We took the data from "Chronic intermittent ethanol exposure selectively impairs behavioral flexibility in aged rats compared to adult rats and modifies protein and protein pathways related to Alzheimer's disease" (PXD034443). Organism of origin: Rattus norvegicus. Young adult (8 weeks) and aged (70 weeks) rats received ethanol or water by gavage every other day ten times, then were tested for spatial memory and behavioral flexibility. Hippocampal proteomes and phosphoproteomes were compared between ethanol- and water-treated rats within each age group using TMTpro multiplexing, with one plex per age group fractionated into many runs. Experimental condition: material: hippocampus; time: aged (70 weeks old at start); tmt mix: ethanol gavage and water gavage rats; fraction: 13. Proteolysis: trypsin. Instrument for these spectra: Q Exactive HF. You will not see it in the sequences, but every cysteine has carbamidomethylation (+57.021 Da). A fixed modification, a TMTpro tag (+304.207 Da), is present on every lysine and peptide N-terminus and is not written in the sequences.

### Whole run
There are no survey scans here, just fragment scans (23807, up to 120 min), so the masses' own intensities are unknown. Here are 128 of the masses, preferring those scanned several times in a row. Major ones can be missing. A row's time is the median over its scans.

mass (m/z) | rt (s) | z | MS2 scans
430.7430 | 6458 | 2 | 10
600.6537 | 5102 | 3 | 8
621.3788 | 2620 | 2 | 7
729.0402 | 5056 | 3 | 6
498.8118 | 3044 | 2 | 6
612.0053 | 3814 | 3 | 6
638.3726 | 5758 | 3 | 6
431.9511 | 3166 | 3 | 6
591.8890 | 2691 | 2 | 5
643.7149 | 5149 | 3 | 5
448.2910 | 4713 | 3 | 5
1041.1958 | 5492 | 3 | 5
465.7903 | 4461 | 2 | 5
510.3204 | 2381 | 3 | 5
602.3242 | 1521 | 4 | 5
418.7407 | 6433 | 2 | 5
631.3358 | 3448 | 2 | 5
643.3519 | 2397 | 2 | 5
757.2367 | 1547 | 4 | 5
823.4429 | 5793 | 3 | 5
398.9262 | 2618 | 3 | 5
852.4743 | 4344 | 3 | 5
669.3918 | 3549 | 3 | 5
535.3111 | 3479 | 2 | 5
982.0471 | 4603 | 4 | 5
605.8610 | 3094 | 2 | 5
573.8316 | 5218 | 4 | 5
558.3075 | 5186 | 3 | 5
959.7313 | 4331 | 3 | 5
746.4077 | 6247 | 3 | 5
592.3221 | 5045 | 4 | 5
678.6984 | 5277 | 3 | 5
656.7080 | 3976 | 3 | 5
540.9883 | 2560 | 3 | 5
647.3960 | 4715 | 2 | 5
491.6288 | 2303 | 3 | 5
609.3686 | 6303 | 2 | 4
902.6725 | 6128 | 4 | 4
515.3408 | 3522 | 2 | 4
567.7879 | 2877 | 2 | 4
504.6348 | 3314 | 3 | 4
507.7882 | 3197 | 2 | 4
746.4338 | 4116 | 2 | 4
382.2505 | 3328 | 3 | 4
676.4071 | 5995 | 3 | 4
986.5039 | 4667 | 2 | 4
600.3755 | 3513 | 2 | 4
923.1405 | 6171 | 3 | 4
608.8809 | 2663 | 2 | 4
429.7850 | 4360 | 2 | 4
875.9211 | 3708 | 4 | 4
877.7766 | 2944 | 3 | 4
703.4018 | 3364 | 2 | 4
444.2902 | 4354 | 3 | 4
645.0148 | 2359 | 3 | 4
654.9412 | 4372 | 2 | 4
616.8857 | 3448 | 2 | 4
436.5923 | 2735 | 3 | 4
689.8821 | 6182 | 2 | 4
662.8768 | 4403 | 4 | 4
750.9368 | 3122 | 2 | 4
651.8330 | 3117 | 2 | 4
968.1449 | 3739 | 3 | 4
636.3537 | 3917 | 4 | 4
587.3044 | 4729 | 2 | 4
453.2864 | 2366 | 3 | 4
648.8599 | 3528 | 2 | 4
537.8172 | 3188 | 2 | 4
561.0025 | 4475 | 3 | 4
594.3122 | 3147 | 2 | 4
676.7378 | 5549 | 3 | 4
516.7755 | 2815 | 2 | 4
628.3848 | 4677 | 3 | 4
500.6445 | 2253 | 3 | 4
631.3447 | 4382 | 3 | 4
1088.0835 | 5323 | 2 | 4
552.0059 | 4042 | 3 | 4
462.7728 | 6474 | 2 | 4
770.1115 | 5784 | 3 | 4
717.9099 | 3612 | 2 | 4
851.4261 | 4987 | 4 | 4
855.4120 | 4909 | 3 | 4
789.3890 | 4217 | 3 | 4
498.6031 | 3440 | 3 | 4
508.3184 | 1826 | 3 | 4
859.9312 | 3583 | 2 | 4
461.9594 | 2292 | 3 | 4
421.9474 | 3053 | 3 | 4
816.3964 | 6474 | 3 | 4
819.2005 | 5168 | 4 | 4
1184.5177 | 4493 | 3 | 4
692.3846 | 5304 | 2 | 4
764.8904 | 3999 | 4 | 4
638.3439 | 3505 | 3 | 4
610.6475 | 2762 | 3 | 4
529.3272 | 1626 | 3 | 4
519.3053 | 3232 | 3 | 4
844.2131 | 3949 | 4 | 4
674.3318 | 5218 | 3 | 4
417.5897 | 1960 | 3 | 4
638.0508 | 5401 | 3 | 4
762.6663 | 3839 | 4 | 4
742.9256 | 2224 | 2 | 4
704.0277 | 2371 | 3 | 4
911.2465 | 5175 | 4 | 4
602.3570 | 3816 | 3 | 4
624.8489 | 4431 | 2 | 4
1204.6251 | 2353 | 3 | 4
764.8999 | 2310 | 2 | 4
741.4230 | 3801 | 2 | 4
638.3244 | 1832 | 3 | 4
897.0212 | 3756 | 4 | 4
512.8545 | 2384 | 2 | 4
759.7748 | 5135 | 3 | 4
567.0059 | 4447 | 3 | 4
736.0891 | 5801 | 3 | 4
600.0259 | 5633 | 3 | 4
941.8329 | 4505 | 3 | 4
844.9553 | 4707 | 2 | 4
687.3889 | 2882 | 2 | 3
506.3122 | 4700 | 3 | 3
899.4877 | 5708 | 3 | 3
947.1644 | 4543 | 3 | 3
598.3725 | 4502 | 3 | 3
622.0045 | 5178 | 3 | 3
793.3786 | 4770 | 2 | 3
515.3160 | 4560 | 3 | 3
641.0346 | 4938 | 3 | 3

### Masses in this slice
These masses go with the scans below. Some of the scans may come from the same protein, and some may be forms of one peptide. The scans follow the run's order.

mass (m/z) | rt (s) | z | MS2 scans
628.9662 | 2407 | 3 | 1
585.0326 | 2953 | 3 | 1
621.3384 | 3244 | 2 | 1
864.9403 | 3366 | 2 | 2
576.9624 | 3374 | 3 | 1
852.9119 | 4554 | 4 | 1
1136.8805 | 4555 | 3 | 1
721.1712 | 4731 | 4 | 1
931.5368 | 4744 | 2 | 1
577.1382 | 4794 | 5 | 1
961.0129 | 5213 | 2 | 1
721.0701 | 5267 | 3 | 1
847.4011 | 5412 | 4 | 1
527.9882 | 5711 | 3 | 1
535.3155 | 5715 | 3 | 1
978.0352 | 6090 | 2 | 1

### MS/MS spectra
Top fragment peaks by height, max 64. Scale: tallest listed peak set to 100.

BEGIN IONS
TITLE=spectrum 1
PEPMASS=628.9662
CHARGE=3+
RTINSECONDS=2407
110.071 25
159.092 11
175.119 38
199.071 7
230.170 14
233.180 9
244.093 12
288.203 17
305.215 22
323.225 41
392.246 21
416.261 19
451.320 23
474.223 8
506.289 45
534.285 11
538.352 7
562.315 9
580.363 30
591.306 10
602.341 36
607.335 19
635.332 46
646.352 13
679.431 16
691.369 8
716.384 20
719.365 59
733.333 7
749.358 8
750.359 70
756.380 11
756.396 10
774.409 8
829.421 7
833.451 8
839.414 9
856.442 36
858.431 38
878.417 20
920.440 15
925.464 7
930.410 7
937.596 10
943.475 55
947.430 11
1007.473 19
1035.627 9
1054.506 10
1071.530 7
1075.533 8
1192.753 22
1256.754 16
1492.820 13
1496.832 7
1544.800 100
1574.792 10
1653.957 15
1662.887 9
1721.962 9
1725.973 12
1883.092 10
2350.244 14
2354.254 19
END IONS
Fragment assignments: 175.119 -> y1; 288.203 -> y2; 416.261 -> y3; 602.341 -> y4; 716.384 -> y5; 920.440 -> y7; 1007.473 -> y8; 392.246 -> b1; 506.289 -> b2; 635.332 -> b3; 750.359 -> b4; 878.417 -> b5; 756.380 -> y6-17; 856.442 -> y7-64; 943.475 -> y8-64; 1071.530 -> y9-64; 733.333 -> b4-17; 947.430 -> b6-18; 607.335 -> a3; 159.092 -> W immonium; 305.215 -> tag ion
Top candidate: SNEDQSM[Oxidation]GNWQIR 99%
Likely interfering peptide: GGDGQINEQVEK/3 at m/z 628.01, with 451.320 -> y1; 534.285 -> b3; 580.363 -> y2; 591.306 -> b4; 679.431 -> y3; 719.365 -> b5; 1075.533 -> b8

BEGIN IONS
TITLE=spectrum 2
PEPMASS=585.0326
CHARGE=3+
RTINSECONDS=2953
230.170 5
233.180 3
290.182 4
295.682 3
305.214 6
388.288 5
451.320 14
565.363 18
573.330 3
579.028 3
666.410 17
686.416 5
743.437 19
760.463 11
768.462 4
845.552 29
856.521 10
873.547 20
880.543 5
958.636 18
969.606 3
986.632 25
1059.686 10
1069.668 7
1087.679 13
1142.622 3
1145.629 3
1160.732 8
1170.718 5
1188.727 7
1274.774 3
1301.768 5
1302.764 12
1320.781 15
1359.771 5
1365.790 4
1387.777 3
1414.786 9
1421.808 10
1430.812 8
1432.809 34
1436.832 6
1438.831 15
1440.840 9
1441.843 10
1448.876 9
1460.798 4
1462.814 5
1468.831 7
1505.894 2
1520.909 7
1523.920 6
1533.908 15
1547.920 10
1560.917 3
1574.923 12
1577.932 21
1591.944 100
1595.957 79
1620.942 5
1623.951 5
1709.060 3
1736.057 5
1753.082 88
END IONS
Fragment assignments: 451.320 -> y1; 565.363 -> y2; 666.410 -> y3; 880.543 -> y5; 295.682 -> b2^2; 760.463 -> b4; 873.547 -> b5; 986.632 -> b6; 1087.679 -> b7; 1188.727 -> b8; 1302.764 -> b9; 1274.774 -> y9-18; 573.330 -> b2-17; 686.416 -> b3-17; 743.437 -> b4-17; 856.521 -> b5-17; 969.606 -> b6-17; 1069.668 -> b7-18; 1170.718 -> b8-18; 845.552 -> a5; 958.636 -> a6; 1059.686 -> a7; 1160.732 -> a8; 579.028 -> p-18^3; 1753.082 -> p; 305.214 -> tag ion
Top candidate: REIGILTTNK 99%

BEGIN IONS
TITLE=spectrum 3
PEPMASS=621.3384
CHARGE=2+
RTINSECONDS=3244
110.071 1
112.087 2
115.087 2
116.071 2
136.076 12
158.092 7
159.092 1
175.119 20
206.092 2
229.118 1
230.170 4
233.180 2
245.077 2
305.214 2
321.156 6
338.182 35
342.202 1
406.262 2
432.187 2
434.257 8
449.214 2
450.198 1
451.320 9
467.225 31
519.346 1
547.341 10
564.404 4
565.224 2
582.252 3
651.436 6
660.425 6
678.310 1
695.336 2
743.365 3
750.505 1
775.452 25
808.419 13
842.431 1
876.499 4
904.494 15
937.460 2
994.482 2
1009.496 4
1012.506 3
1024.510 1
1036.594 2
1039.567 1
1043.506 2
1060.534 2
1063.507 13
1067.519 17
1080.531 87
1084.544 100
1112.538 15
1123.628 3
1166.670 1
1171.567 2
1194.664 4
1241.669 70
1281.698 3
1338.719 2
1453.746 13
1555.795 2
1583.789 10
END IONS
Fragment assignments: 175.119 -> y1; 338.182 -> y2; 467.225 -> y3; 582.252 -> y4; 695.336 -> y5; 808.419 -> y6; 434.257 -> b1; 547.341 -> b2; 660.425 -> b3; 775.452 -> b4; 904.494 -> b5; 158.092 -> y1-17; 321.156 -> y2-17; 449.214 -> y3-18; 450.198 -> y3-17; 565.224 -> y4-17; 678.310 -> y5-17; 406.262 -> a1; 519.346 -> a2; 876.499 -> a5; 1241.669 -> p; 342.202 -> internal-LLD; 112.087 -> R-17 immonium; 136.076 -> Y immonium; 305.214 -> tag ion
Top candidate: ELLDEYR 99%

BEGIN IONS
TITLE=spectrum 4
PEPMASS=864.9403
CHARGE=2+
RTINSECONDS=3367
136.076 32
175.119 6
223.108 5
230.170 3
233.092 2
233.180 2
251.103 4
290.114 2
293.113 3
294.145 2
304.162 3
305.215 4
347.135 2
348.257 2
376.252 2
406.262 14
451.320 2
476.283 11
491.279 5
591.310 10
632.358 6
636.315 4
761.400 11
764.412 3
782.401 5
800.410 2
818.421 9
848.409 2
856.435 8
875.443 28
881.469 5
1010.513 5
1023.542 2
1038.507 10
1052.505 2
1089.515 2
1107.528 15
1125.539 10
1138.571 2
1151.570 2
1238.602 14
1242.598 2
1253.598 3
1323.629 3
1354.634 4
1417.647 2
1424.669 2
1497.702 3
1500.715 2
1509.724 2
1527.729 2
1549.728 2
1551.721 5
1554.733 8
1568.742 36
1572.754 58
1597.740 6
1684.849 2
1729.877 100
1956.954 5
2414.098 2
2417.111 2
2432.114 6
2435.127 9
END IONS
Fragment assignments: 175.119 -> y1; 476.283 -> y4; 591.310 -> y5; 848.409 -> y8; 1151.570 -> y11; 1238.602 -> y12; 376.252 -> b1; 491.279 -> b2; 782.401 -> b5; 881.469 -> b6; 1023.542 -> b8; 1138.571 -> b9; 1253.598 -> b10; 1354.634 -> b11; 348.257 -> a1; 856.435 -> p-17^2; 305.215 -> tag ion
Top candidate: ADSGFVAADDTLSR 99%

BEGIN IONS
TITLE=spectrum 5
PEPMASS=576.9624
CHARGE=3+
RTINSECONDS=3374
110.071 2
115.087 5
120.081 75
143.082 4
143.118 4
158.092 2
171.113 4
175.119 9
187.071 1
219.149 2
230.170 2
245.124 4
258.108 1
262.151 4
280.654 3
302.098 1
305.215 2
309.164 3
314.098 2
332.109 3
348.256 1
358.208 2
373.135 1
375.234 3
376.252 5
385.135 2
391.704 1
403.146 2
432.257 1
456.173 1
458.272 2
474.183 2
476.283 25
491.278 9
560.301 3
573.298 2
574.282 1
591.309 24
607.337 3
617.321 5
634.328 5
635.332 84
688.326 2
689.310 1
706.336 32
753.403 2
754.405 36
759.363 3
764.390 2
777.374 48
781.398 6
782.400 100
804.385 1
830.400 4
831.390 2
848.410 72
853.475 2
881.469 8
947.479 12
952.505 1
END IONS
The same neutral mass as scan 4, in a different charge state and at about the same time. The peaks in common include that scan's b1, b2, b5, b6, y1, y4, y5 and y8.
Fragment assignments: 175.119 -> y1; 262.151 -> y2; 375.234 -> y3; 476.283 -> y4; 591.309 -> y5; 706.336 -> y6; 777.374 -> y7; 848.410 -> y8; 947.479 -> y9; 376.252 -> b1; 491.278 -> b2; 635.332 -> b4; 782.400 -> b5; 881.469 -> b6; 952.505 -> b7; 158.092 -> y1-17; 245.124 -> y2-17; 358.208 -> y3-17; 458.272 -> y4-18; 573.298 -> y5-18; 574.282 -> y5-17; 688.326 -> y6-18; 689.310 -> y6-17; 759.363 -> y7-18; 830.400 -> y8-18; 831.390 -> y8-17; 560.301 -> b3-18; 617.321 -> b4-18; 764.390 -> b5-18; 348.256 -> a1; 607.337 -> a4; 754.405 -> a5; 853.475 -> a6; 115.087 -> internal-AA-28; 143.082 -> internal-AA; 143.118 -> internal-VA-28; 171.113 -> internal-VA; 187.071 -> internal-AD; 258.108 -> internal-AAD; 302.098 -> internal-ADD; 314.098 -> internal-DDT-18; 332.109 -> internal-DDT; 373.135 -> internal-AADD; 403.146 -> internal-ADDT; 120.081 -> F immonium; 305.215 -> tag ion
Top candidate: ADSGFVAADDTLSR 99%

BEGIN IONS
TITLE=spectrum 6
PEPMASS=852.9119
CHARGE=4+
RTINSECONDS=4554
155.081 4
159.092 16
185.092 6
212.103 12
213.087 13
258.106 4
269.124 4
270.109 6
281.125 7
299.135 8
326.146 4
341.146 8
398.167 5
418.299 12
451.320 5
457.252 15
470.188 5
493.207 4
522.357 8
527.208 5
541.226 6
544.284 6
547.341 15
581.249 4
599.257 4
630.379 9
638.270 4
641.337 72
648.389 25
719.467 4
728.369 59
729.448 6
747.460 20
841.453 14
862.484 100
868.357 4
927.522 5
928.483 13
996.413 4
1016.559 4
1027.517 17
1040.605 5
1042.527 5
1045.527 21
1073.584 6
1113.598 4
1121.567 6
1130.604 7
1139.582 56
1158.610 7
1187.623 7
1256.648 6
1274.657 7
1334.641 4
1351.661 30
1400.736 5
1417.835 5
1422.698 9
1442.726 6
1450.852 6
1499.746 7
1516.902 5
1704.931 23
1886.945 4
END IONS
Fragment assignments: 457.252 -> y4; 544.284 -> y5; 641.337 -> y6; 728.369 -> y7; 841.453 -> y8; 928.483 -> y9; 1042.527 -> y10; 1139.582 -> y11; 1351.661 -> y13; 1422.698 -> y14; 418.299 -> b1; 547.341 -> b2; 648.389 -> b3; 747.460 -> b4; 862.484 -> b5; 1016.559 -> b7; 1073.584 -> b8; 1130.604 -> b9; 1187.623 -> b10; 1274.657 -> b11; 1121.567 -> y11-18; 1334.641 -> y13-17; 630.379 -> b3-18; 729.448 -> b4-18; 1256.648 -> b11-18; 1442.726 -> b12-18; 1499.746 -> b13-18; 719.467 -> a4; 155.081 -> internal-PG; 185.092 -> internal-SP; 212.103 -> internal-PN; 213.087 -> internal-DP; 269.124 -> internal-PGGG; 270.109 -> internal-DPG; 281.125 -> internal-PNS-18; 299.135 -> internal-PNS; 326.146 -> internal-PGGGG; 341.146 -> internal-PDQ; 398.167 -> internal-GPDQ; 470.188 -> internal-PDQE; 541.226 -> internal-PDQEA; 159.092 -> W immonium
Top candidate: LETVDPGGGGSWGPDQEAPDPNSLSPSPQGR 99%

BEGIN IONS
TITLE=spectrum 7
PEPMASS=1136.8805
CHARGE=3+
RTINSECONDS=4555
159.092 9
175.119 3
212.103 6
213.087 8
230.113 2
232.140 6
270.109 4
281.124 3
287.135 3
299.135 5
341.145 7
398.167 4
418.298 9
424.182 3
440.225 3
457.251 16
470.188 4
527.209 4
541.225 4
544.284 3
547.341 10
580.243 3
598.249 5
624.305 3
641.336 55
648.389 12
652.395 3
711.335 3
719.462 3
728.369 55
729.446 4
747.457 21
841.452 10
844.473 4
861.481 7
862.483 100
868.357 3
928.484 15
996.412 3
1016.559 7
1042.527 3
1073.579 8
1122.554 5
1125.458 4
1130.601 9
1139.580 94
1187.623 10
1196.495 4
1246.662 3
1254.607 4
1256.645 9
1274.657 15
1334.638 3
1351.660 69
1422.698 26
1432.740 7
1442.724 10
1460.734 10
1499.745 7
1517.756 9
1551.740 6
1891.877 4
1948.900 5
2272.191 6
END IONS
The same neutral mass as scan 6, in a different charge state and at about the same time. Shared peaks include that scan's y6, y7, y8, y9, y10, y11, y13 and y14.
Fragment assignments: 175.119 -> y1; 232.140 -> y2; 457.251 -> y4; 544.284 -> y5; 641.336 -> y6; 728.369 -> y7; 841.452 -> y8; 928.484 -> y9; 1042.527 -> y10; 1139.580 -> y11; 1254.607 -> y12; 1351.660 -> y13; 1422.698 -> y14; 1551.740 -> y15; 1891.877 -> y18; 1948.900 -> y19; 418.298 -> b1; 547.341 -> b2; 648.389 -> b3; 747.457 -> b4; 862.483 -> b5; 1016.559 -> b7; 1073.579 -> b8; 1130.601 -> b9; 1187.623 -> b10; 1274.657 -> b11; 1460.734 -> b12; 1517.756 -> b13; 440.225 -> y4-17; 624.305 -> y6-17; 711.335 -> y7-17; 1122.554 -> y11-17; 1334.638 -> y13-17; 729.446 -> b4-18; 844.473 -> b5-18; 1256.645 -> b11-18; 1442.724 -> b12-18; 1499.745 -> b13-18; 719.462 -> a4; 1246.662 -> a11; 1432.740 -> a12; 212.103 -> internal-PN; 213.087 -> internal-DP; 270.109 -> internal-DPG; 281.124 -> internal-PNS-18; 299.135 -> internal-PNS; 341.145 -> internal-PDQ; 398.167 -> internal-GPDQ; 424.182 -> internal-PDPN; 470.188 -> internal-PDQE; 541.225 -> internal-PDQEA; 159.092 -> W immonium
Top candidate: LETVDPGGGGSWGPDQEAPDPNSLSPSPQGR 99%

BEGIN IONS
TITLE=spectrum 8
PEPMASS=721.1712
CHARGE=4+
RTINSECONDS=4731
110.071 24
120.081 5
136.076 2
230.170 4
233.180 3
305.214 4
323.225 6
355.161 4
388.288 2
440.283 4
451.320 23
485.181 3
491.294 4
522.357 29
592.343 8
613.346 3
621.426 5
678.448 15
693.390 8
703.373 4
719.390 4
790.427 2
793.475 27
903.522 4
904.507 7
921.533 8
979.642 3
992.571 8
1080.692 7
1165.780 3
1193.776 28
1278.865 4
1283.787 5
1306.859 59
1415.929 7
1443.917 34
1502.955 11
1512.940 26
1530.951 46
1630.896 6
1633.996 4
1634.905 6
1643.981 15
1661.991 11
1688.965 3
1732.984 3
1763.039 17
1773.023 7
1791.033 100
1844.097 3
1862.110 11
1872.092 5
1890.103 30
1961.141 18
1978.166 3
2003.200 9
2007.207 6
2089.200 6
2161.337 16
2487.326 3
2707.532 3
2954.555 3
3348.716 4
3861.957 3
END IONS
Fragment assignments: 451.320 -> y1; 522.357 -> y2; 621.426 -> y3; 678.448 -> y4; 793.475 -> y5; 921.533 -> y6; 992.571 -> y7; 979.642 -> b3; 1080.692 -> b4; 1193.776 -> b5; 1306.859 -> b6; 1443.917 -> b7; 1530.951 -> b8; 1661.991 -> b9; 1791.033 -> b10; 1890.103 -> b11; 1961.141 -> b12; 2089.200 -> b13; 904.507 -> y6-17; 1512.940 -> b8-18; 1643.981 -> b9-18; 1773.023 -> b10-18; 1872.092 -> b11-18; 1165.780 -> a5; 1278.865 -> a6; 1415.929 -> a7; 1502.955 -> a8; 1633.996 -> a9; 1763.039 -> a10; 1862.110 -> a11; 485.181 -> internal-HSME; 110.071 -> H immonium; 305.214 -> tag ion
Top candidate: KLETLLHSMEVAQN[Deamidated]GVAK 99%

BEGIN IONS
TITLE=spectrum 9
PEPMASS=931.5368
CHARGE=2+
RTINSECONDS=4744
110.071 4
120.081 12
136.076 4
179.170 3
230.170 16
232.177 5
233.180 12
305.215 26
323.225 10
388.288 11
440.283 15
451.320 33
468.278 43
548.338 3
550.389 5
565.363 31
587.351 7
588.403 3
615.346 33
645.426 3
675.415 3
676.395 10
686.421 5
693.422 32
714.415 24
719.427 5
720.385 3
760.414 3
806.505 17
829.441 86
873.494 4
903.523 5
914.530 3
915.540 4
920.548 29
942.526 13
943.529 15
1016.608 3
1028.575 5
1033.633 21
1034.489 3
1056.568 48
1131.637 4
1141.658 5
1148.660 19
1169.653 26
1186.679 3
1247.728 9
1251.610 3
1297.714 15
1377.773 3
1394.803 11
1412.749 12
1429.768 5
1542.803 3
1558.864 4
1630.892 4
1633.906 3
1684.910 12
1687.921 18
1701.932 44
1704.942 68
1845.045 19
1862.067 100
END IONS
Fragment assignments: 451.320 -> y1; 565.363 -> y2; 693.422 -> y3; 806.505 -> y4; 920.548 -> y5; 1033.633 -> y6; 1148.660 -> y7; 1247.728 -> y8; 1394.803 -> y9; 468.278 -> b1; 615.346 -> b2; 714.415 -> b3; 829.441 -> b4; 942.526 -> b5; 1056.568 -> b6; 1169.653 -> b7; 1297.714 -> b8; 548.338 -> y2-17; 675.415 -> y3-18; 676.395 -> y3-17; 903.523 -> y5-17; 1016.608 -> y6-17; 1131.637 -> y7-17; 1377.773 -> y9-17; 440.283 -> a1; 587.351 -> a2; 686.421 -> a3; 914.530 -> a5; 1028.575 -> a6; 1141.658 -> a7; 1862.067 -> p; 120.081 -> F immonium; 136.076 -> Y immonium; 305.215 -> tag ion; 915.540 -> a5 iso1; 943.529 -> b5 iso1
Top candidate: YFVDINIQNK 99%

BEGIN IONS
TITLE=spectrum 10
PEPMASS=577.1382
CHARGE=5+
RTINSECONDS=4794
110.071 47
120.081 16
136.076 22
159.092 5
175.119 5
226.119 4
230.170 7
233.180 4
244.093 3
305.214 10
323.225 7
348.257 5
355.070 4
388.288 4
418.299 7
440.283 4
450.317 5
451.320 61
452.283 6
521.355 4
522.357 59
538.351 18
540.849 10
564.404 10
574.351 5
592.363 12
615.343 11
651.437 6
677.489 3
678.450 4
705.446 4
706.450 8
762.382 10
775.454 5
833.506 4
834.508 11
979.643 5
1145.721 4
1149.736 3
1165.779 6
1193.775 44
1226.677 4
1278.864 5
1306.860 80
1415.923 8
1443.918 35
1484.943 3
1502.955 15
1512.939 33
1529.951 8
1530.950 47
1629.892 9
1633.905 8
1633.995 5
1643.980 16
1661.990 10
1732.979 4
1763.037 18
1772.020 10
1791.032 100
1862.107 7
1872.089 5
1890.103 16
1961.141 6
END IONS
Same neutral mass as scan 8, at another charge. The peaks in common include that scan's b8, b9, b10, b11, b12, y1, y2 and y4.
Fragment assignments: 451.320 -> y1; 522.357 -> y2; 678.450 -> y4; 979.643 -> b3; 540.849 -> b4^2; 1193.775 -> b5; 1306.860 -> b6; 1443.918 -> b7; 1530.950 -> b8; 1661.990 -> b9; 1791.032 -> b10; 1890.103 -> b11; 1961.141 -> b12; 1512.939 -> b8-18; 1643.980 -> b9-18; 1872.089 -> b11-18; 1165.779 -> a5; 1278.864 -> a6; 1415.923 -> a7; 1502.955 -> a8; 1633.995 -> a9; 1763.037 -> a10; 1862.107 -> a11; 244.093 -> internal-QN[Deamidated]; 110.071 -> H immonium; 305.214 -> tag ion
Top candidate: KLETLLHSMEVAQN[Deamidated]GVAK 80%; or KLETLLHSMEVAQ[Deamidated]NGVAK 10%

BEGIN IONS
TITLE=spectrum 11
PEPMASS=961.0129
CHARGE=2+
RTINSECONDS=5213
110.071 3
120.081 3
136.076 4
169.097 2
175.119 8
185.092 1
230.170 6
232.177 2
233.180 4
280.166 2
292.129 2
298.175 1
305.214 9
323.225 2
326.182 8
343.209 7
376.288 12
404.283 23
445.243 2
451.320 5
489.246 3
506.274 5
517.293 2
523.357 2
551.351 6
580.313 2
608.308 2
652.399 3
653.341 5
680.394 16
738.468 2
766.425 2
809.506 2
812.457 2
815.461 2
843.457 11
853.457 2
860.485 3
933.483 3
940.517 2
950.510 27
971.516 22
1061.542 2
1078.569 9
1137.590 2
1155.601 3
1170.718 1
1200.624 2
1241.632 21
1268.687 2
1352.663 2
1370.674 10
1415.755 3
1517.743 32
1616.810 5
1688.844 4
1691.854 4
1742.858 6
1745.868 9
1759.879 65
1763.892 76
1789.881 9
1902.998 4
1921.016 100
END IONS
Fragment assignments: 175.119 -> y1; 343.209 -> y3; 506.274 -> y4; 653.341 -> y5; 766.425 -> y6; 853.457 -> y7; 950.510 -> y8; 1078.569 -> y9; 1241.632 -> y10; 1370.674 -> y11; 1517.743 -> y12; 404.283 -> b1; 551.351 -> b2; 680.394 -> b3; 843.457 -> b4; 971.516 -> b5; 1155.601 -> b7; 1268.687 -> b8; 1415.755 -> b9; 326.182 -> y3-17; 489.246 -> y4-17; 933.483 -> y8-17; 1061.542 -> y9-17; 1352.663 -> y11-18; 1137.590 -> b7-18; 376.288 -> a1; 523.357 -> a2; 652.399 -> a3; 815.461 -> a4; 1921.016 -> p; 169.097 -> internal-PA; 185.092 -> internal-PS; 280.166 -> internal-PSI-18; 292.129 -> internal-YQ; 298.175 -> internal-PSI; 445.243 -> internal-PSIF; 608.308 -> internal-PSIFY; 120.081 -> F immonium; 136.076 -> Y immonium; 305.214 -> tag ion
Top candidate: VFEYQPSIFYPAR 99%

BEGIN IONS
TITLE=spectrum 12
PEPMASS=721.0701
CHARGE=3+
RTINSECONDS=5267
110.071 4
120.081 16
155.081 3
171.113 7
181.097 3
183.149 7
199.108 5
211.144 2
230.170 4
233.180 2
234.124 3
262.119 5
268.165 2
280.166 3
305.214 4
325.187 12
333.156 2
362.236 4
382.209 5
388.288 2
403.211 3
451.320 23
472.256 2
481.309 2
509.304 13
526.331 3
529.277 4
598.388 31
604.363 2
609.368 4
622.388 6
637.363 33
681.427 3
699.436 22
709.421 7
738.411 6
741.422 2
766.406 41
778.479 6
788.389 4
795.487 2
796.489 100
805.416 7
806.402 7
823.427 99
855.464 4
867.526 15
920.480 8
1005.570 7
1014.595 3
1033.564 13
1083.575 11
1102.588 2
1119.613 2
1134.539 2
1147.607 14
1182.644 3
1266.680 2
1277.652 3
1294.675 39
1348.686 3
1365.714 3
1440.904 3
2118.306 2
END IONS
Fragment assignments: 451.320 -> y1; 598.388 -> y2; 699.436 -> y3; 796.489 -> y4; 867.526 -> y5; 1014.595 -> y6; 362.236 -> b1; 509.304 -> b2; 637.363 -> b3; 766.406 -> b4; 823.427 -> b5; 920.480 -> b6; 1033.564 -> b7; 1147.607 -> b8; 1294.675 -> b9; 1365.714 -> b10; 681.427 -> y3-18; 778.479 -> y4-18; 805.416 -> b5-18; 806.402 -> b5-17; 1277.652 -> b9-17; 1348.686 -> b10-17; 481.309 -> a2; 609.368 -> a3; 738.411 -> a4; 1005.570 -> a7; 1119.613 -> a8; 1266.680 -> a9; 155.081 -> internal-GP; 171.113 -> internal-PT-28; 181.097 -> internal-PT-18; 183.149 -> internal-PL-28; 199.108 -> internal-PT; 211.144 -> internal-PL; 234.124 -> internal-NF-28; 262.119 -> internal-NF; 268.165 -> internal-GPL; 325.187 -> internal-PLN; 333.156 -> internal-NFA; 382.209 -> internal-GPLN; 472.256 -> internal-PLNF; 120.081 -> F immonium; 305.214 -> tag ion
Top candidate: GFQEGPLNFAPTFK 99%

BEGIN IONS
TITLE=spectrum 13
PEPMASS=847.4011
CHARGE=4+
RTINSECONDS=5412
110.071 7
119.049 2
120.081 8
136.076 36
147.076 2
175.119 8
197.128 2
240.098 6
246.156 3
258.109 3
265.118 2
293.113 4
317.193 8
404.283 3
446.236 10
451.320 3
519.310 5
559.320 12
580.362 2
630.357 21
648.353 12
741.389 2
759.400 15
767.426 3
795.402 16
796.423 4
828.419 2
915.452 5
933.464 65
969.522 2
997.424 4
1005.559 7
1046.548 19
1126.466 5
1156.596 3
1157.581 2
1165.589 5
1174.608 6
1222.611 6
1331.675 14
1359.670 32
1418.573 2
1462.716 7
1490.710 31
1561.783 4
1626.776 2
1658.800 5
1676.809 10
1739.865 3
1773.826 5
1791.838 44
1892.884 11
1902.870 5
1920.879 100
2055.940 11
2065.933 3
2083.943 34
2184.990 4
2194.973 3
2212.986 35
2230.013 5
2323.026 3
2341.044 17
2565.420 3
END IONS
Fragment assignments: 175.119 -> y1; 246.156 -> y2; 317.193 -> y3; 446.236 -> y4; 559.320 -> y5; 630.357 -> y6; 759.400 -> y7; 933.464 -> y9; 1046.548 -> y10; 1174.608 -> y11; 404.283 -> b1; 519.310 -> b2; 648.353 -> b3; 1005.559 -> b6; 1165.589 -> b7; 1222.611 -> b8; 1359.670 -> b9; 1490.710 -> b10; 1676.809 -> b12; 1791.838 -> b13; 1920.879 -> b14; 2083.943 -> b15; 2212.986 -> b16; 2341.044 -> b17; 741.389 -> y7-18; 828.419 -> y8-18; 915.452 -> y9-18; 1156.596 -> y11-18; 1157.581 -> y11-17; 1658.800 -> b12-18; 1773.826 -> b13-18; 1902.870 -> b14-18; 2065.933 -> b15-18; 2194.973 -> b16-18; 2323.026 -> b17-18; 1331.675 -> a9; 1462.716 -> a10; 1892.884 -> a14; 2055.940 -> a15; 2184.990 -> a16; 240.098 -> internal-EQ-18; 258.109 -> internal-EQ; 265.118 -> internal-EY-28; 293.113 -> internal-EY; 110.071 -> H immonium; 120.081 -> F immonium; 136.076 -> Y immonium
Top candidate: VDEFPLCGHMVSDEYEQLSSEALEAAR 99%

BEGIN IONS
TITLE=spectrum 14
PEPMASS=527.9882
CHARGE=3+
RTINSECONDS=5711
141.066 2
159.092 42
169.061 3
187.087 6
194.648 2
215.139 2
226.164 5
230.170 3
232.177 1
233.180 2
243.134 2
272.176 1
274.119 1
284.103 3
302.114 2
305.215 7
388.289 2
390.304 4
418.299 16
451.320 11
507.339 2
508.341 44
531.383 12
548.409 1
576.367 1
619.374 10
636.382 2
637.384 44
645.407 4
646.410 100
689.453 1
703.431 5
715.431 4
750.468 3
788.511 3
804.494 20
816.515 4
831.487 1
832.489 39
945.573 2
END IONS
Fragment assignments: 451.320 -> y1; 226.164 -> y1^2; 508.341 -> y2; 637.384 -> y3; 750.468 -> y4; 418.299 -> b1; 531.383 -> b2; 646.410 -> b3; 832.489 -> b4; 945.573 -> b5; 619.374 -> y3-18; 390.304 -> a1; 804.494 -> a4; 215.139 -> internal-IE-28; 243.134 -> internal-IE; 274.119 -> internal-DW-28; 302.114 -> internal-DW; 159.092 -> W immonium; 305.215 -> tag ion
Top candidate: LLDWIEGK 99%

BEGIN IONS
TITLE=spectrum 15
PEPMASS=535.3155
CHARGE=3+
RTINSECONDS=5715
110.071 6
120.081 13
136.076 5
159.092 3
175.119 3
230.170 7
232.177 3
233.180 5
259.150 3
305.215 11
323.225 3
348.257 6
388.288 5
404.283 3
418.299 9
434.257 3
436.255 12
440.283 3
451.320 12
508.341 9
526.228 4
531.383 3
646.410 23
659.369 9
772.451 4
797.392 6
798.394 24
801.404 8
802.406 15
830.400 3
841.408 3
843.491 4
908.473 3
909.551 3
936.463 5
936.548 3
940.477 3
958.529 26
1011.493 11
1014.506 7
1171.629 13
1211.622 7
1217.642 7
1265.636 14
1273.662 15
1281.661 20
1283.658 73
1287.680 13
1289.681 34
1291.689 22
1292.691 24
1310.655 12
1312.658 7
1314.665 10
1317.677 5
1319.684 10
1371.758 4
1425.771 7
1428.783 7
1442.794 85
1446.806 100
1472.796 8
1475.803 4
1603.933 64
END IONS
Fragment assignments: 451.320 -> y1; 508.341 -> y2; 659.369 -> y3; 772.451 -> y4; 958.529 -> y5; 418.299 -> b1; 531.383 -> b2; 646.410 -> b3; 1603.933 -> p; 159.092 -> W immonium; 305.215 -> tag ion
Top candidate: LLDWIEGK plus a sodium ion in place of a proton (+21.982 Da), site not determined 40%

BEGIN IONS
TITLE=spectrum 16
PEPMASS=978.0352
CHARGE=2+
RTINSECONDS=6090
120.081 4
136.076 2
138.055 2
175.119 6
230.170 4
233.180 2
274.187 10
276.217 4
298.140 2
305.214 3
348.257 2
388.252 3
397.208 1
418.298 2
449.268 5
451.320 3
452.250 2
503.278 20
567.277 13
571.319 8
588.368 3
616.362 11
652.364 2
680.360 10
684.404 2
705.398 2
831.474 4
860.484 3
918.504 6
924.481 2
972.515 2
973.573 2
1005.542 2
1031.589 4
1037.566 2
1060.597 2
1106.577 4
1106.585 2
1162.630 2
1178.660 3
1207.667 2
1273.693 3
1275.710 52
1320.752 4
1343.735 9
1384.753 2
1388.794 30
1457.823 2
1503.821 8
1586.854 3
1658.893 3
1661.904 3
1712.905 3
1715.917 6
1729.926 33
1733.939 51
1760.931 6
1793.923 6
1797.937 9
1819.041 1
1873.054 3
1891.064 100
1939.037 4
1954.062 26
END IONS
Fragment assignments: 175.119 -> y1; 274.187 -> y2; 571.319 -> y5; 684.404 -> y6; 831.474 -> y7; 918.504 -> y8; 1031.589 -> y9; 1178.660 -> y10; 1275.710 -> y11; 1388.794 -> y12; 1503.821 -> y13; 452.250 -> b1; 567.277 -> b2; 680.360 -> b3; 924.481 -> b5; 1037.566 -> b6; 1384.753 -> b9; 503.278 -> b2-64; 616.362 -> b3-64; 860.484 -> b5-64; 973.573 -> b6-64; 1060.597 -> b7-64; 1106.585 -> b7-18; 1207.667 -> b8-64; 1320.752 -> b9-64; 652.364 -> a3; 298.140 -> internal-PAE; 397.208 -> internal-PAEV; 705.398 -> internal-PFLSFL; 120.081 -> F immonium; 305.214 -> tag ion
Top candidate: M[Oxidation]DIPFLSFLPAEVR 99%

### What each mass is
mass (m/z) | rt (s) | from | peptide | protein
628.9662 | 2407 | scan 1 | SNEDQSM[Oxidation]GNWQIR | a variant or close relative of Lmna
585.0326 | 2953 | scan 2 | REIGILTTNK | Abi1
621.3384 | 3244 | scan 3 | ELLDEYR | Yjefn3
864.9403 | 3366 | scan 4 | ADSGFVAADDTLSR | Snph
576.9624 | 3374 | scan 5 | ADSGFVAADDTLSR | Snph
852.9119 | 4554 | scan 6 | LETVDPGGGGSWGPDQEAPDPNSLSPSPQGR | Inpp5j
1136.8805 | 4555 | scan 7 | LETVDPGGGGSWGPDQEAPDPNSLSPSPQGR | Inpp5j
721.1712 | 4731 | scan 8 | KLETLLHSMEVAQN[Deamidated]GVAK | Snph
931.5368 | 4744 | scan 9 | YFVDINIQNK | Snph
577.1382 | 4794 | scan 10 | KLETLLHSMEVAQN[Deamidated]GVAK (uncertain) | Snph
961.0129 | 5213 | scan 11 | VFEYQPSIFYPAR | Yjefn3
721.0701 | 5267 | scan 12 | GFQEGPLNFAPTFK | Inpp5j
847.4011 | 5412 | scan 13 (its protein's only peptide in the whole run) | VDEFPLCGHMVSDEYEQLSSEALEAAR | Rpl10 (rests on one peptide)
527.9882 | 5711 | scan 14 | LLDWIEGK | Gak
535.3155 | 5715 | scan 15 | LLDWIEGK and a sodium ion in place of a proton (+21.982 Da), position not fixed by the fragments (only a guess) | Gak, if the peptide is right
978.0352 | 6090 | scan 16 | M[Oxidation]DIPFLSFLPAEVR | Yjefn3

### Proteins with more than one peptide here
- Scans 3, 11 and 16: 3 peptides of NADH dehydrogenase [ubiquinone] 1 alpha subcomplex subunit 13 (Yjefn3, A0ABK0LD16). These scans cover residues 152-158, 214-226 and 242-255 of its 312 residues.
- Scans 4, 5, 8, 9 and 10: 3 peptides of Syntaphilin (Snph, B5DF41). These scans cover residues 166-193 and 241-254 of its 504 residues.
- Scans 6, 7 and 12: 2 peptides of Phosphatidylinositol 4,5-bisphosphate 5-phosphatase A (Inpp5j, Q9JMC1). These scans cover residues 641-654 and 961-991 of its 1001 residues.